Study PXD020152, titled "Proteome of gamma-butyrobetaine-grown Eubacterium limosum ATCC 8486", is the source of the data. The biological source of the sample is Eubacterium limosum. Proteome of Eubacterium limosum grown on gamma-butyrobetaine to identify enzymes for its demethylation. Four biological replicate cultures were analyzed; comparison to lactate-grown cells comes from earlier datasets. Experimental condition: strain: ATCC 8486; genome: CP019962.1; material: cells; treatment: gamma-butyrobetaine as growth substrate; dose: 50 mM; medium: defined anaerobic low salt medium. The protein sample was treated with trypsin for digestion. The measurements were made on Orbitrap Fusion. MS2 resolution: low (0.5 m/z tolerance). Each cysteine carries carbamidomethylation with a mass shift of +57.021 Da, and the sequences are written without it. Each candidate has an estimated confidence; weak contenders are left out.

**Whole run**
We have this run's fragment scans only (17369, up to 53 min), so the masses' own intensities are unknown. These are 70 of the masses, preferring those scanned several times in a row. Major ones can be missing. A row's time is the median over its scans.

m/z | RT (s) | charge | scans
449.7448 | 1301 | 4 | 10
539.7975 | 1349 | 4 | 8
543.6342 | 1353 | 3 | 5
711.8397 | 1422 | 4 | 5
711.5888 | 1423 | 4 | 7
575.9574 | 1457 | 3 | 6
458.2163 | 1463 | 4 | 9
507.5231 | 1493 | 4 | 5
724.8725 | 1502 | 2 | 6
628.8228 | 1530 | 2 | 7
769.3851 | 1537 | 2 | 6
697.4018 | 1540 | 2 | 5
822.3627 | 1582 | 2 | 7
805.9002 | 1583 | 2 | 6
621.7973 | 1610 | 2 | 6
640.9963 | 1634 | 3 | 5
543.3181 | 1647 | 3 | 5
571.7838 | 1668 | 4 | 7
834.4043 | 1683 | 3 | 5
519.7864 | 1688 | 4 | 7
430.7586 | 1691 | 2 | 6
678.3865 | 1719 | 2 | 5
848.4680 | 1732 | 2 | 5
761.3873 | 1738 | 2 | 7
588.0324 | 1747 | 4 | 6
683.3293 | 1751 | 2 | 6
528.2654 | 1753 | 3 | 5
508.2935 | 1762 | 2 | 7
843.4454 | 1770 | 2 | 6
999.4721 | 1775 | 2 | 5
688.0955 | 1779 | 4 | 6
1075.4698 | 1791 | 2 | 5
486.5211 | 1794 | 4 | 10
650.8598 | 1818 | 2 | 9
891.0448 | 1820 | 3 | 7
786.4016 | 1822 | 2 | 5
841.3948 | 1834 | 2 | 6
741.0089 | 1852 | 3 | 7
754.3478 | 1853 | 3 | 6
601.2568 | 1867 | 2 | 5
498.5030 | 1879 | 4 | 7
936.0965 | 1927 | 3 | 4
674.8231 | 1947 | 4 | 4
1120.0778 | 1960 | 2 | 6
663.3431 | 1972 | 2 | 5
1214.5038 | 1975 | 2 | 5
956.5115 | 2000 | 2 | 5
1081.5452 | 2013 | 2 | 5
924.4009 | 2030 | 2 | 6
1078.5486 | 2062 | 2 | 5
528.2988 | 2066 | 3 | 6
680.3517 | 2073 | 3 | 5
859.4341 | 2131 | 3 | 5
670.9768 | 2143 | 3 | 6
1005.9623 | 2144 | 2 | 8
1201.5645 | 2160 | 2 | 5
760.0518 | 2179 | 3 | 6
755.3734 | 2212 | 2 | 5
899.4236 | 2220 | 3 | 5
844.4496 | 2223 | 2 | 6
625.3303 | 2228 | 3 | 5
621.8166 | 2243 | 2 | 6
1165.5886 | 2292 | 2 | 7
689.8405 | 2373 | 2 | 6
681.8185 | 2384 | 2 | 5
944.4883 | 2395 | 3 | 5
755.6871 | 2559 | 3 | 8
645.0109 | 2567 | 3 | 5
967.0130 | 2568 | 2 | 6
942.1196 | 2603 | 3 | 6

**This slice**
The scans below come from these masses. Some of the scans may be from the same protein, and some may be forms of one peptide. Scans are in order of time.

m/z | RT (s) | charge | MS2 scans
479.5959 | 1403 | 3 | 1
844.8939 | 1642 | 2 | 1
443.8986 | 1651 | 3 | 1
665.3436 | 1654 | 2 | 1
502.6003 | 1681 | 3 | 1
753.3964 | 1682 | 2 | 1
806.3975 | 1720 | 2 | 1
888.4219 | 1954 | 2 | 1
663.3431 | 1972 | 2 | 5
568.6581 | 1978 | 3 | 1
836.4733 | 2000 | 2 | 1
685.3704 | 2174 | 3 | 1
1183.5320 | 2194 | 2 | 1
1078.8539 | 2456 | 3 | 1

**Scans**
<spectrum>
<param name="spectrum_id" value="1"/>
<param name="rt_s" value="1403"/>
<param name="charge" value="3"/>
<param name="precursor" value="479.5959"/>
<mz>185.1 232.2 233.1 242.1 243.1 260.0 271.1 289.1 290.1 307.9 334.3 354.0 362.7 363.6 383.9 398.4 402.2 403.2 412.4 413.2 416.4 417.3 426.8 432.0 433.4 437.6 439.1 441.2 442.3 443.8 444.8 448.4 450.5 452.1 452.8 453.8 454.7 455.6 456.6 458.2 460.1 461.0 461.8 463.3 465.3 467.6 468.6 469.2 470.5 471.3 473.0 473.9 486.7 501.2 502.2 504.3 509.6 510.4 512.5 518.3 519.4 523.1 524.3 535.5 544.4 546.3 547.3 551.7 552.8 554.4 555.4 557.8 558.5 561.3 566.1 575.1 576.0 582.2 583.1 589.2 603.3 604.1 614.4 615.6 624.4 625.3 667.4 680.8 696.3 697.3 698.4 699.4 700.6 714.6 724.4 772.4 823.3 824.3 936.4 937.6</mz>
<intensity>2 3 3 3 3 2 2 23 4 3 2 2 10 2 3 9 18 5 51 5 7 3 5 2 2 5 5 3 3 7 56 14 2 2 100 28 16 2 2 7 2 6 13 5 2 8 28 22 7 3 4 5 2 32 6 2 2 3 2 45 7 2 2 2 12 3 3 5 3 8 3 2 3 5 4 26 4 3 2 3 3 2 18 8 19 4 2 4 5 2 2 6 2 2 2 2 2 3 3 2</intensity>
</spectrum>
Assignments: {"232.2": "y2", "289.1": "y3", "402.2": "y4", "501.2": "y5", "614.4": "y6", "362.7": "b6++", "823.3": "b7", "412.4": "b7++", "936.4": "b8", "468.6": "b8++", "518.3": "b9++", "575.1": "b10++", "403.2": "y4 iso1", "502.2": "y5 iso1", "937.6": "b8 iso1"}
Shortlist:
1) RHNDSNVLVLGGR	99%
Protein: Ribose 5-phosphate isomerase B (B2M23_05950, A0AAC9W2G5)

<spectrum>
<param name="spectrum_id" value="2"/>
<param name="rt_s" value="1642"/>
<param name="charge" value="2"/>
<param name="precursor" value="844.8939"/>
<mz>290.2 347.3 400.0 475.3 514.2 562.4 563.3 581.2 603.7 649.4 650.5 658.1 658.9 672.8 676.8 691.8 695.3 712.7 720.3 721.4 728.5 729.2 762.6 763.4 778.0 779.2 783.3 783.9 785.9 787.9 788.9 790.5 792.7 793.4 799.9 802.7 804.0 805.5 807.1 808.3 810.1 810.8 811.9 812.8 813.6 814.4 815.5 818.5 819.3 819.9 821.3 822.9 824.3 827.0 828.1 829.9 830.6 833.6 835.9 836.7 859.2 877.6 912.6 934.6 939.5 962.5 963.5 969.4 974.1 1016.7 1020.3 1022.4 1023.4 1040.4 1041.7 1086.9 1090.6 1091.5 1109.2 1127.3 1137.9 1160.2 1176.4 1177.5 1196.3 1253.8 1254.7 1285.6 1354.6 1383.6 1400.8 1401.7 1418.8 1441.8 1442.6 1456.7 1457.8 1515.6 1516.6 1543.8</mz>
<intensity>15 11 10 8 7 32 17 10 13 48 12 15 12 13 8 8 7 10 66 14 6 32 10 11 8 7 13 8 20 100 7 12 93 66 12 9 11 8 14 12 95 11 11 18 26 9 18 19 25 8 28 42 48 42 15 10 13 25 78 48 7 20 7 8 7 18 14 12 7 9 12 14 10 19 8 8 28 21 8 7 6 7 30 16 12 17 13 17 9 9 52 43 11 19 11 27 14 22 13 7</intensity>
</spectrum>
Assignments: {"347.3": "y3", "475.3": "y4", "562.4": "y5", "649.4": "y6", "720.3": "y7", "833.6": "y8", "962.5": "y9", "1090.6": "y10", "1253.8": "y11", "1441.8": "y13", "969.4": "b8", "1040.4": "b9", "581.2": "b5-H2O", "1022.4": "b9-H2O", "835.9": "precursor-H2O++", "650.5": "y6 iso1", "721.4": "y7 iso1", "963.5": "y9 iso1", "1091.5": "y10 iso1", "1254.7": "y11 iso1", "1442.6": "y13 iso1"}
Shortlist:
1) SCSTYQEIASSQLSK	99%
Protein: ABC transporter (B2M23_09075, A0AAC9QU05)

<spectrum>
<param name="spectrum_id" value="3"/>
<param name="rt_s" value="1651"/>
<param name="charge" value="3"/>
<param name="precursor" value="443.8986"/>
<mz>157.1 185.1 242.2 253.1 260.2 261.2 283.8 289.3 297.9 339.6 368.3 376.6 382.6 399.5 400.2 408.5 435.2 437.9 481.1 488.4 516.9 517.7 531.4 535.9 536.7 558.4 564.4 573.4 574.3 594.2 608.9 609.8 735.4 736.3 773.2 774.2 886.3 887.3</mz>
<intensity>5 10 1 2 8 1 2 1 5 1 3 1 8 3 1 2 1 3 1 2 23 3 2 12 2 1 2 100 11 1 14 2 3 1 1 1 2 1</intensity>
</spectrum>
Assignments: {"260.2": "y2", "488.4": "y9++", "516.9": "y10++", "573.4": "y11++", "382.6": "y11+++", "608.9": "y12++", "185.1": "b2", "535.9": "b11++", "157.1": "a2", "437.9": "precursor-H2O+++"}
Shortlist:
1) LAIGSDHGGFDLK	99%
Protein: Ribose 5-phosphate isomerase B (B2M23_05950, A0AAC9W2G5)

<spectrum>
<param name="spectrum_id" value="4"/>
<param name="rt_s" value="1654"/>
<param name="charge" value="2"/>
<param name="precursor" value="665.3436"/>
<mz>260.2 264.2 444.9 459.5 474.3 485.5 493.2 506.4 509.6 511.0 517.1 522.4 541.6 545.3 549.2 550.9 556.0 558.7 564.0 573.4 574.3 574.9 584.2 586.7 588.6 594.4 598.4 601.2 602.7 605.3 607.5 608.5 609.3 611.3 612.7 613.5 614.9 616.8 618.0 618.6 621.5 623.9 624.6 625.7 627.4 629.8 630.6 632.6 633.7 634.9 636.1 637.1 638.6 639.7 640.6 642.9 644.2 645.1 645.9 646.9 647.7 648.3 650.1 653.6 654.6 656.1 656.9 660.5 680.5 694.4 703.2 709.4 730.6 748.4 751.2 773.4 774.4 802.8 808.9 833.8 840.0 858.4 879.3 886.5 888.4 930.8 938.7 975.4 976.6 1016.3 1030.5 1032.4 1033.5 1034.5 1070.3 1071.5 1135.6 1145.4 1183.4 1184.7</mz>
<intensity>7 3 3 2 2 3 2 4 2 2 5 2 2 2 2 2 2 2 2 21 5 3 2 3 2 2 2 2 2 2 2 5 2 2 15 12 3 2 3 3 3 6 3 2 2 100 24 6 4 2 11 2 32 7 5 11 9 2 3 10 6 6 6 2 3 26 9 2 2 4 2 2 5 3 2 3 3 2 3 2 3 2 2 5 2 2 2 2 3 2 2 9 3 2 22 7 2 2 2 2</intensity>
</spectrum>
Assignments: {"260.2": "y2", "636.1": "y6", "773.4": "y7", "888.4": "y8", "975.4": "y9", "1032.4": "y10", "573.4": "y11++", "694.4": "b7", "751.2": "b8", "1070.3": "b11", "1183.4": "b12", "656.1": "precursor-H2O++", "637.1": "y6 iso1", "1033.5": "y10 iso1", "1071.5": "b11 iso1"}
Shortlist:
1) LAIGSDHGGFDLK	99%
Protein: Ribose 5-phosphate isomerase B (B2M23_05950, A0AAC9W2G5)

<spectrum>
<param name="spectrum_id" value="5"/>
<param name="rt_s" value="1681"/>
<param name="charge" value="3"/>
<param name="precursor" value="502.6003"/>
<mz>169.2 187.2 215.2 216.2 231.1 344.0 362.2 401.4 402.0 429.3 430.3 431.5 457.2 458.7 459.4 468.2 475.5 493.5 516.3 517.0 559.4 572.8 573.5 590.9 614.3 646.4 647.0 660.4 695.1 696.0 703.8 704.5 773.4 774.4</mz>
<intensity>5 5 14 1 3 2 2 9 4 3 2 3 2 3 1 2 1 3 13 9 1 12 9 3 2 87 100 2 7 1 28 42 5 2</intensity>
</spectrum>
Assignments: {"401.4": "y7++", "458.7": "y8++", "516.3": "y9++", "572.8": "y10++", "646.4": "y11++", "431.5": "y11+++", "703.8": "y12++", "215.2": "b2", "362.2": "b3", "695.1": "y12-H2O++"}
Shortlist:
1) VDFIDDDKQGIIK	99%
Protein: Small ribosomal subunit protein uS8 (rpsH, A0A0U2VHD9)

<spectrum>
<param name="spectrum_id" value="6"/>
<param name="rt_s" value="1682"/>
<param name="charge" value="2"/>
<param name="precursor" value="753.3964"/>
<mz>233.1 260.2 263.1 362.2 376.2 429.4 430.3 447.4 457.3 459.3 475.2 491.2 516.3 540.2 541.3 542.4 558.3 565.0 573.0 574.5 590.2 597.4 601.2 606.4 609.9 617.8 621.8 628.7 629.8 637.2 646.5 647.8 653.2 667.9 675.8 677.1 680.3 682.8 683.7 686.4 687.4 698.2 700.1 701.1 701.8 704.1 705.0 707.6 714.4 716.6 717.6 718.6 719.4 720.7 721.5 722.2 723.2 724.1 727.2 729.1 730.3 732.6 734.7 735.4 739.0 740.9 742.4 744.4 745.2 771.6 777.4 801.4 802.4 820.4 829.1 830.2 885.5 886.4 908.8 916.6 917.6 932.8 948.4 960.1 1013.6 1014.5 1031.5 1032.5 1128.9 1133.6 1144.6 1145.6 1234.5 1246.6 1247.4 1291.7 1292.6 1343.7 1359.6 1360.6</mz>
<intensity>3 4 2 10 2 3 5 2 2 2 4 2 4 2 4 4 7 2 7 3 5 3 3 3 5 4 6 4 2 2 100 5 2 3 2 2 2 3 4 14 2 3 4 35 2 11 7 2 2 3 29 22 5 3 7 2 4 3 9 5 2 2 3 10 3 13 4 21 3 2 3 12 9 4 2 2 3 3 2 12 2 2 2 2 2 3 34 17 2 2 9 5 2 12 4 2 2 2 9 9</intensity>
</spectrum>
The same neutral mass as scan 5, in a different charge state and at about the same time. Shared peaks include that scan's b3, y11++ and y12++.
Assignments: {"260.2": "y2", "430.3": "y4", "558.3": "y5", "686.4": "y6", "801.4": "y7", "916.6": "y8", "1031.5": "y9", "1144.6": "y10", "1291.7": "y11", "646.5": "y11++", "704.1": "y12++", "362.2": "b3", "475.2": "b4", "590.2": "b5", "820.4": "b7", "948.4": "b8", "1133.6": "b10", "1246.6": "b11", "1359.6": "b12", "541.3": "y5-NH3", "1013.6": "y9-H2O", "1014.5": "y9-NH3", "744.4": "precursor-H2O++", "917.6": "y8 iso1", "1032.5": "y9 iso1", "1145.6": "y10 iso1", "1247.4": "b11 iso1", "1292.6": "y11 iso1", "1360.6": "b12 iso1"}
Shortlist:
1) VDFIDDDKQGIIK	99%
Protein: Small ribosomal subunit protein uS8 (rpsH, A0A0U2VHD9)

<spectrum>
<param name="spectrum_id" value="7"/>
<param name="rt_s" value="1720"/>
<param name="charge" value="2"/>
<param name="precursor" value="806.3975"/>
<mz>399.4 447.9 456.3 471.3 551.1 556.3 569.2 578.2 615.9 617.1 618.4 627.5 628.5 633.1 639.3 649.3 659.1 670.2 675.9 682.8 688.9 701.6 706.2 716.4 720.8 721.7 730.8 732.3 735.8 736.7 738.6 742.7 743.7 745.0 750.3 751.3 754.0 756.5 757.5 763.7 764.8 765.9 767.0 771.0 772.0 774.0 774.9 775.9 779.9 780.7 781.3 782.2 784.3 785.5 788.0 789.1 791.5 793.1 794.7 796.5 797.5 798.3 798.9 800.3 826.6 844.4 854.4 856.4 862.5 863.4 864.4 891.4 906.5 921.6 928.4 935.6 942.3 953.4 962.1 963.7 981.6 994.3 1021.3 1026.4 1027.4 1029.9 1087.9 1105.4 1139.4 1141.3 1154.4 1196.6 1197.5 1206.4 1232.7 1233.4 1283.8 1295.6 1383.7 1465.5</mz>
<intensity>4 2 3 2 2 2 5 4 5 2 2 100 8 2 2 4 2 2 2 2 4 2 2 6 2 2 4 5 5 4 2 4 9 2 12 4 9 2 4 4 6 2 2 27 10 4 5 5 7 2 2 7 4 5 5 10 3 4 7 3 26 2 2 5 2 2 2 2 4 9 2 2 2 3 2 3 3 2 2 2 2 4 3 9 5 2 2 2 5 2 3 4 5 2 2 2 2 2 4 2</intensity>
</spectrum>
Assignments: {"578.2": "y6", "649.3": "y7", "750.3": "y8", "863.4": "y9", "1026.4": "y10", "1139.4": "y11", "1196.6": "y12", "1295.6": "y13", "862.5": "b8", "456.3": "b5-NH3", "569.2": "b6-NH3", "797.5": "precursor-H2O++", "751.3": "y8 iso1", "864.4": "y9 iso1", "1027.4": "y10 iso1"}
Shortlist:
1) QTSVGLYLTAGDSGDK	99%
Protein: RNA-binding protein (B2M23_10100, A0AAC9QU67)

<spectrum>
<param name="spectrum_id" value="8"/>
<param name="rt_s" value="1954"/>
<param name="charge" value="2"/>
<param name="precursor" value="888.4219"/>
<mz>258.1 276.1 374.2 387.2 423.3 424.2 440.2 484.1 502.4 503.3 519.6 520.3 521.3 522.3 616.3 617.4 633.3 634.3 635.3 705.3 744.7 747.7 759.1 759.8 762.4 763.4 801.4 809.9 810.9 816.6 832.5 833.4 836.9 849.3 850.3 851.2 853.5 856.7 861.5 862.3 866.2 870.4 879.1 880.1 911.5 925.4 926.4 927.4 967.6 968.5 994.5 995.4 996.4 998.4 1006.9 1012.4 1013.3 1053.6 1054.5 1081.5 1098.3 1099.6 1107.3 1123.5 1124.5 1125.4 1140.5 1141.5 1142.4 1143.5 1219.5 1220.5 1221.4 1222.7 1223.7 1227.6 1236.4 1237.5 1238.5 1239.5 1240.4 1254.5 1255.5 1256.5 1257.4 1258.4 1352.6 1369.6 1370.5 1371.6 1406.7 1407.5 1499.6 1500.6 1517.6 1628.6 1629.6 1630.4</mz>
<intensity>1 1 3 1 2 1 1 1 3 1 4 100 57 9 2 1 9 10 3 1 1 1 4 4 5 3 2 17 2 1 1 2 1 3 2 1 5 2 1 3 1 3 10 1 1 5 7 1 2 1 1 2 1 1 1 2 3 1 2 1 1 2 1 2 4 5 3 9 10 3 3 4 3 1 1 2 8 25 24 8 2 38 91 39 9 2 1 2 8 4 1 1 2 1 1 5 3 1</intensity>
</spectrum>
Assignments: {"1628.6": "y14", "423.3": "b3", "1013.3": "b8", "1141.5": "b10", "1220.5": "y11-H2O", "520.3": "b4-H2O", "995.4": "b8-H2O", "1123.5": "b10-H2O", "1124.5": "b10-NH3", "1254.5": "b11-H2O", "1255.5": "b11-NH3", "1370.5": "b12-NH3", "879.1": "precursor-H2O++", "1256.5": "b11-NH3 iso1", "1371.6": "b12-NH3 iso1"}
Shortlist:
1) M[Oxidation]FKDAFKEAGMDIEK	95%
Protein: Heterodisulfide reductase subunit A-like protein (ELLFYP34_03647, A0A6N3FZN3)

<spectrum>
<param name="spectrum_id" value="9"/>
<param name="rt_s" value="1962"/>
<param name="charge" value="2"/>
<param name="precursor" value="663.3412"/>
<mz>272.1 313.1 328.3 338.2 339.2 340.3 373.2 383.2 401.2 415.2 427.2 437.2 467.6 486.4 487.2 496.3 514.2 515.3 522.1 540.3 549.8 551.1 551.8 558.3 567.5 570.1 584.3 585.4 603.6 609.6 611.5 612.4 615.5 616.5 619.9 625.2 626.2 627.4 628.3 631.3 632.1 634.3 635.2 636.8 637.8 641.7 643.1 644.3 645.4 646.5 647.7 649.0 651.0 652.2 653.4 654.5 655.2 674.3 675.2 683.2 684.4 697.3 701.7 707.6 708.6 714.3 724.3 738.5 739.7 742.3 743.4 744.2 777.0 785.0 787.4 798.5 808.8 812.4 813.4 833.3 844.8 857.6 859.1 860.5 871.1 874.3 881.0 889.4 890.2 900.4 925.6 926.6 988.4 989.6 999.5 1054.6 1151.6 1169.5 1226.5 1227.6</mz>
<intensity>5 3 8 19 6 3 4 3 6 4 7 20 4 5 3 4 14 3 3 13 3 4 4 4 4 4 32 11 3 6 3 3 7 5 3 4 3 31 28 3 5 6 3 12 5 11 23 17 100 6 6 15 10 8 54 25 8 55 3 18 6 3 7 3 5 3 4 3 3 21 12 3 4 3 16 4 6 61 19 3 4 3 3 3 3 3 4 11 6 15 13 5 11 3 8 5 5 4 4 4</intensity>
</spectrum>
Assignments: {"338.2": "y2", "437.2": "y3", "584.3": "y4", "683.2": "y5", "812.4": "y6", "925.6": "y7", "1054.6": "y8", "1169.5": "y9", "1226.5": "y10", "272.1": "b3", "401.2": "b4", "514.2": "b5", "742.3": "b7", "889.4": "b8", "988.4": "b9", "496.3": "b5-H2O", "625.2": "b6-H2O", "724.3": "b7-H2O", "373.2": "a4", "655.2": "precursor-NH3++", "515.3": "b5 iso1", "684.4": "y5 iso1", "743.4": "b7 iso1", "813.4": "y6 iso1", "890.2": "b8 iso1", "926.6": "y7 iso1", "989.6": "b9 iso1"}
Shortlist:
1) VGDEIEVFVYR	99%
Protein: RNA-binding protein (B2M23_10100, A0AAC9QU67)

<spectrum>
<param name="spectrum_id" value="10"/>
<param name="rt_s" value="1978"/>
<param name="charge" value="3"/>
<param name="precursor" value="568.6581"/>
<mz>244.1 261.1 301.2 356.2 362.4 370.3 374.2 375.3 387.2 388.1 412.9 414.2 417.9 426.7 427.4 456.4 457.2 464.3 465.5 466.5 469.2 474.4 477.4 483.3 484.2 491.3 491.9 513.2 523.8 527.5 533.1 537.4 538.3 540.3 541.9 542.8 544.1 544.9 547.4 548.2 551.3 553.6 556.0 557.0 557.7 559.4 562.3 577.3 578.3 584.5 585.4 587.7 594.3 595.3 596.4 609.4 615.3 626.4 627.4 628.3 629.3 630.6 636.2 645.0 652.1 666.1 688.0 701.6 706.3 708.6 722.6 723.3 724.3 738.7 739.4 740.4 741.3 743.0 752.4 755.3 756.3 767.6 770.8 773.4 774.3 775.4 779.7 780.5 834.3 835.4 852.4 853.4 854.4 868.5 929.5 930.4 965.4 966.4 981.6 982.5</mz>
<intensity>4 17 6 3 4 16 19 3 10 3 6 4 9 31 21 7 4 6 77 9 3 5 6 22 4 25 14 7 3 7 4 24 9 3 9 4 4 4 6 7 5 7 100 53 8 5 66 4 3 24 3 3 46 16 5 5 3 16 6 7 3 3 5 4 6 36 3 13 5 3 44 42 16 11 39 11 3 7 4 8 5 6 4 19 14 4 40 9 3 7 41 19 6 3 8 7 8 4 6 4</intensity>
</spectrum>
Assignments: {"261.1": "y2", "374.2": "y3", "537.4": "y4", "594.3": "y5", "723.3": "y6", "852.4": "y7", "965.4": "y8", "483.3": "y8++", "513.2": "b5", "626.4": "b6", "739.4": "b7", "370.3": "b7++", "981.6": "b9", "491.3": "b9++", "556.0": "b10++", "584.5": "b11++", "666.1": "b12++", "722.6": "b13++", "779.7": "b14++", "417.9": "b8-H2O++ or y7-H2O++", "426.7": "y7++ or b8++", "375.3": "y3 iso1", "538.3": "y4 iso1", "595.3": "y5 iso1", "627.4": "b6 iso1", "724.3": "y6 iso1", "740.4": "b7 iso1", "853.4": "y7 iso1", "966.4": "y8 iso1", "982.5": "b9 iso1"}
Shortlist:
1) KAIAEILLEEGYINK	99%
Protein: Small ribosomal subunit protein uS8 (rpsH, A0A0U2VHD9)

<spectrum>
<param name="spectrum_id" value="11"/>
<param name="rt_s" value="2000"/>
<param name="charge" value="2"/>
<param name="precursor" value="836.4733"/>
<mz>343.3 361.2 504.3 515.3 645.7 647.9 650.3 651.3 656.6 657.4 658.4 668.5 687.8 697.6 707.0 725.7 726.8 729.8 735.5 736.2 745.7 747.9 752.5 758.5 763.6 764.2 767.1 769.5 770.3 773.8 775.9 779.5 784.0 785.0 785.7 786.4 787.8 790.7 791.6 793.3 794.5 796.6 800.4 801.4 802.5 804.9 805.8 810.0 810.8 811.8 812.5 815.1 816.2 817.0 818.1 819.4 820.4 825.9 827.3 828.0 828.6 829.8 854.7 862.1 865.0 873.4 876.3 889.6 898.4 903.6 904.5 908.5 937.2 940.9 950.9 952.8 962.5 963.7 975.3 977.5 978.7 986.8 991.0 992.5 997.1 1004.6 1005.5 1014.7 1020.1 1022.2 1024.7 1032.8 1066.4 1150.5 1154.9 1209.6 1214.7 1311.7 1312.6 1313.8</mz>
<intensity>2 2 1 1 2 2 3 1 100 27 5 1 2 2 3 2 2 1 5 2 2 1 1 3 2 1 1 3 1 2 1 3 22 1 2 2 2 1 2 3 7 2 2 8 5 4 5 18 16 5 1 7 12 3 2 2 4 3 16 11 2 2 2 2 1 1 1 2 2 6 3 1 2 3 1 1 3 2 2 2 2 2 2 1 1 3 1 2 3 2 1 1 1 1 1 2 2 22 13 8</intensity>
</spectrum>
Assignments: {"903.6": "y8", "1004.6": "y9", "1214.7": "y11", "1311.7": "y12", "656.6": "y12++", "735.5": "y14++", "361.2": "b4", "769.5": "b8", "650.3": "b7-H2O", "827.3": "precursor-H2O++", "651.3": "b7-H2O iso1", "770.3": "b8 iso1", "904.5": "y8 iso1", "1005.5": "y9 iso1", "1312.6": "y12 iso1"}
Shortlist:
1) TTGTPPLTGTQLMLLK	99%
Protein: Carbohydrate kinase (B2M23_01235, A0AAC9QR98)

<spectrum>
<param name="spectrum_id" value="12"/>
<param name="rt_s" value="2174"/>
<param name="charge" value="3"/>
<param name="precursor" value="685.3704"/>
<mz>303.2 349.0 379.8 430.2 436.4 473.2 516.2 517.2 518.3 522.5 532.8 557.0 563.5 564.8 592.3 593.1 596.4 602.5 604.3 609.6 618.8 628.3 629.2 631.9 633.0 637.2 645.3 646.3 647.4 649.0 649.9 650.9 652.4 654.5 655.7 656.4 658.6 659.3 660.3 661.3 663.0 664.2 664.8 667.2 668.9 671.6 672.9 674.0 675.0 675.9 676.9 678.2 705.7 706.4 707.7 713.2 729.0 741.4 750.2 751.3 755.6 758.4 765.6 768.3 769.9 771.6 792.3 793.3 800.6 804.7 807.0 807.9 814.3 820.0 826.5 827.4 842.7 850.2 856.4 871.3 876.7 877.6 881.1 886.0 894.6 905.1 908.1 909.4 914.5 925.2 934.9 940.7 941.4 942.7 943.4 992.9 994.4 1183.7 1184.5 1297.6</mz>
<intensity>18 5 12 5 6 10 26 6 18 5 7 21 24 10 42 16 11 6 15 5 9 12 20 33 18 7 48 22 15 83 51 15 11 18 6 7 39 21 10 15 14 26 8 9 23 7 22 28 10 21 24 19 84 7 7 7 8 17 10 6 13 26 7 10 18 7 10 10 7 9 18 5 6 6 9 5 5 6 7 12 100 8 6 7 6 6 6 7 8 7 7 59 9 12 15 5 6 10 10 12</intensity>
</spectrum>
Assignments: {"303.2": "y2", "516.2": "y4", "645.3": "y5", "758.4": "y6", "379.8": "y6++", "942.7": "y8", "1184.5": "y10", "658.6": "y11++", "765.6": "y13++", "557.0": "b10++", "1183.7": "b11", "592.3": "b11++", "649.0": "b12++", "705.7": "b13++", "769.9": "b14++", "876.7": "b16++", "940.7": "b17++", "628.3": "y5-NH3", "741.4": "y6-NH3", "517.2": "y4 iso1", "646.3": "y5 iso1"}
Shortlist:
1) DLPAKDVMELALIENVQR	99%
Protein: Chromosome partitioning protein ParB (B2M23_03130, A0AAC9QRV2)

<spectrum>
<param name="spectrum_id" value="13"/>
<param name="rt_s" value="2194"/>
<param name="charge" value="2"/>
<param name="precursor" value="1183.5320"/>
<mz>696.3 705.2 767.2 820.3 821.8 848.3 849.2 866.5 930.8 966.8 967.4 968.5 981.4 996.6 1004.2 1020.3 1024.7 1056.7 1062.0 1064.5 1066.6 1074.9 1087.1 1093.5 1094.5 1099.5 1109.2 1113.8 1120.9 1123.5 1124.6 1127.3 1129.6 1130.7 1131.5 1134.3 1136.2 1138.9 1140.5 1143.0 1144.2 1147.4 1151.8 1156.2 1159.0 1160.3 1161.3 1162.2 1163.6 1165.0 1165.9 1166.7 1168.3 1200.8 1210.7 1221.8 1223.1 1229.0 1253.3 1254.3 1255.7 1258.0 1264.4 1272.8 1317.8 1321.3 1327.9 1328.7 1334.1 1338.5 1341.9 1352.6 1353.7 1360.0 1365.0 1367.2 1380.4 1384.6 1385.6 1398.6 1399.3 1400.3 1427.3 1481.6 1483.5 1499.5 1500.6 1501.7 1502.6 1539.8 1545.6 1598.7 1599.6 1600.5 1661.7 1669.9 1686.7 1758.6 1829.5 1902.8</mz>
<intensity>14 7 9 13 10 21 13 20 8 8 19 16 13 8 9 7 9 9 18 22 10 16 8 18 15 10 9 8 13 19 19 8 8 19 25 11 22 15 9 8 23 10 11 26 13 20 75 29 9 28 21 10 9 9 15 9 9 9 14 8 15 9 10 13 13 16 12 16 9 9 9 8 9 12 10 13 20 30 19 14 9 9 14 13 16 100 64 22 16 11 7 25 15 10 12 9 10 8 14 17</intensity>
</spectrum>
Assignments: {"705.2": "y6", "820.3": "y7", "967.4": "y8", "1066.6": "y9", "1123.5": "y10", "1384.6": "y13", "1499.5": "y14", "1598.7": "y15", "696.3": "b6", "767.2": "b7", "866.5": "b8", "981.4": "b9", "1398.6": "b14", "1545.6": "b15", "1902.8": "b18", "1481.6": "y14-H2O", "848.3": "b8-H2O", "1020.3": "b10-H2O", "849.2": "b8-H2O iso1", "1385.6": "y13 iso1", "1500.6": "y14 iso1", "1599.6": "y15 iso1"}
Shortlist:
1) GSVYECAVN[Deamidated]GGFGVFDEINMAK as its M+1 isotope	90%
Protein: ATPase (B2M23_06235, A0AAC9QT01)

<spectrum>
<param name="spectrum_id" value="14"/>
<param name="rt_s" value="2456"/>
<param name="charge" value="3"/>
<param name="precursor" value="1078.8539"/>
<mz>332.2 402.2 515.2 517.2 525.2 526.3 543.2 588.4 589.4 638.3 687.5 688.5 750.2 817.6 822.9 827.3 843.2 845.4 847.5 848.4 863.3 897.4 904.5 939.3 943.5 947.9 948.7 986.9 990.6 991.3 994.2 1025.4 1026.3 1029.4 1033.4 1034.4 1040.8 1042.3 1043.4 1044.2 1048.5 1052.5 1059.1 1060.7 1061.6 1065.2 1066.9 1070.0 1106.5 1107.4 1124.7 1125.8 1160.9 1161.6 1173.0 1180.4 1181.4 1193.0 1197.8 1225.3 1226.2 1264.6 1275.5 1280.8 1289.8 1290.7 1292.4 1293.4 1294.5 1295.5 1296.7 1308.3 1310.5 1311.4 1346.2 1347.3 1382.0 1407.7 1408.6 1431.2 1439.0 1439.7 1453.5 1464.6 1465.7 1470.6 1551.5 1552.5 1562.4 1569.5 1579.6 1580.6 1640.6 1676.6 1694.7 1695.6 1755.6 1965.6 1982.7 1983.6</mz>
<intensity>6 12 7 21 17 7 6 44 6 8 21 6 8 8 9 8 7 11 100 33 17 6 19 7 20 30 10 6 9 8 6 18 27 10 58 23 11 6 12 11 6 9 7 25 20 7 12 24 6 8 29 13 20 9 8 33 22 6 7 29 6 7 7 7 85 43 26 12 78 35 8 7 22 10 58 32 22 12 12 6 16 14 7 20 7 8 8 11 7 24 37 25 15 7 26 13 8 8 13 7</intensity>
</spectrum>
Assignments: {"822.9": "y14++", "943.5": "y17++", "1025.4": "y18++", "1060.7": "y19++", "1160.9": "y21++", "1225.3": "y22++", "1289.8": "y23++", "1346.2": "y24++", "1382.0": "y25++", "1439.0": "y26++", "543.2": "b5", "994.2": "b18++", "1124.7": "b20++", "1280.8": "y23-H2O++", "525.2": "b5-H2O", "638.3": "b6-H2O", "897.4": "b8-NH3", "515.2": "a5"}
Shortlist:
1) EDLNAIEEAEAYGALMEHFNLTQGEIGIR as its M+1 isotope	98%
Protein: Chromosome partitioning protein ParB (B2M23_03130, A0AAC9QRV2)

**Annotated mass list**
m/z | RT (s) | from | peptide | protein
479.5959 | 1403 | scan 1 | RHNDSNVLVLGGR | Ribose 5-phosphate isomerase B (A0AAC9W2G5)
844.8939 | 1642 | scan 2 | SCSTYQEIASSQLSK | ABC transporter (A0AAC9QU05)
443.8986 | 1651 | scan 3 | LAIGSDHGGFDLK | Ribose 5-phosphate isomerase B (A0AAC9W2G5)
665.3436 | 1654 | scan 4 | LAIGSDHGGFDLK | Ribose 5-phosphate isomerase B (A0AAC9W2G5)
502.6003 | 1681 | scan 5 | VDFIDDDKQGIIK | rpsH
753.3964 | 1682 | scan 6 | VDFIDDDKQGIIK | rpsH
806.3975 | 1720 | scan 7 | QTSVGLYLTAGDSGDK | RNA-binding protein (A0AAC9QU67)
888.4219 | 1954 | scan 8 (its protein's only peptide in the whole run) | M[Oxidation]FKDAFKEAGMDIEK | Heterodisulfide reductase subunit A-like protein (A0A6N3FZN3) (rests on one peptide)
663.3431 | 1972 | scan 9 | VGDEIEVFVYR | RNA-binding protein (A0AAC9QU67)
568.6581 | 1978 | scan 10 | KAIAEILLEEGYINK | rpsH
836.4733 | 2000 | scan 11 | TTGTPPLTGTQLMLLK | Carbohydrate kinase (A0AAC9QR98)
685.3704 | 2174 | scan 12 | DLPAKDVMELALIENVQR | Chromosome partitioning protein ParB (A0AAC9QRV2)
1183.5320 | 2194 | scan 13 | GSVYECAVN[Deamidated]GGFGVFDEINMAK as its M+1 isotope | ATPase (A0AAC9QT01)
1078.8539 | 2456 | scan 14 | EDLNAIEEAEAYGALMEHFNLTQGEIGIR as its M+1 isotope | Chromosome partitioning protein ParB (A0AAC9QRV2)

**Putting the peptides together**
- Scans 1, 3 and 4: 2 peptides of Ribose 5-phosphate isomerase B (B2M23_05950, A0AAC9W2G5). These scans cover residues 3-15 and 97-109 of its 149 residues.
- Scans 5, 6 and 10: 2 peptides of Small ribosomal subunit protein uS8 (rpsH, A0A0U2VHD9). These scans cover residues 34-61 of its 132 residues.
- Scans 7 and 9: 2 peptides of RNA-binding protein (B2M23_10100, A0AAC9QU67). These scans cover residues 15-30 and 48-58 of its 282 residues.
- Scans 12 and 14: 2 peptides of Chromosome partitioning protein ParB (B2M23_03130, A0AAC9QRV2). These scans cover residues 110-156 of its 299 residues.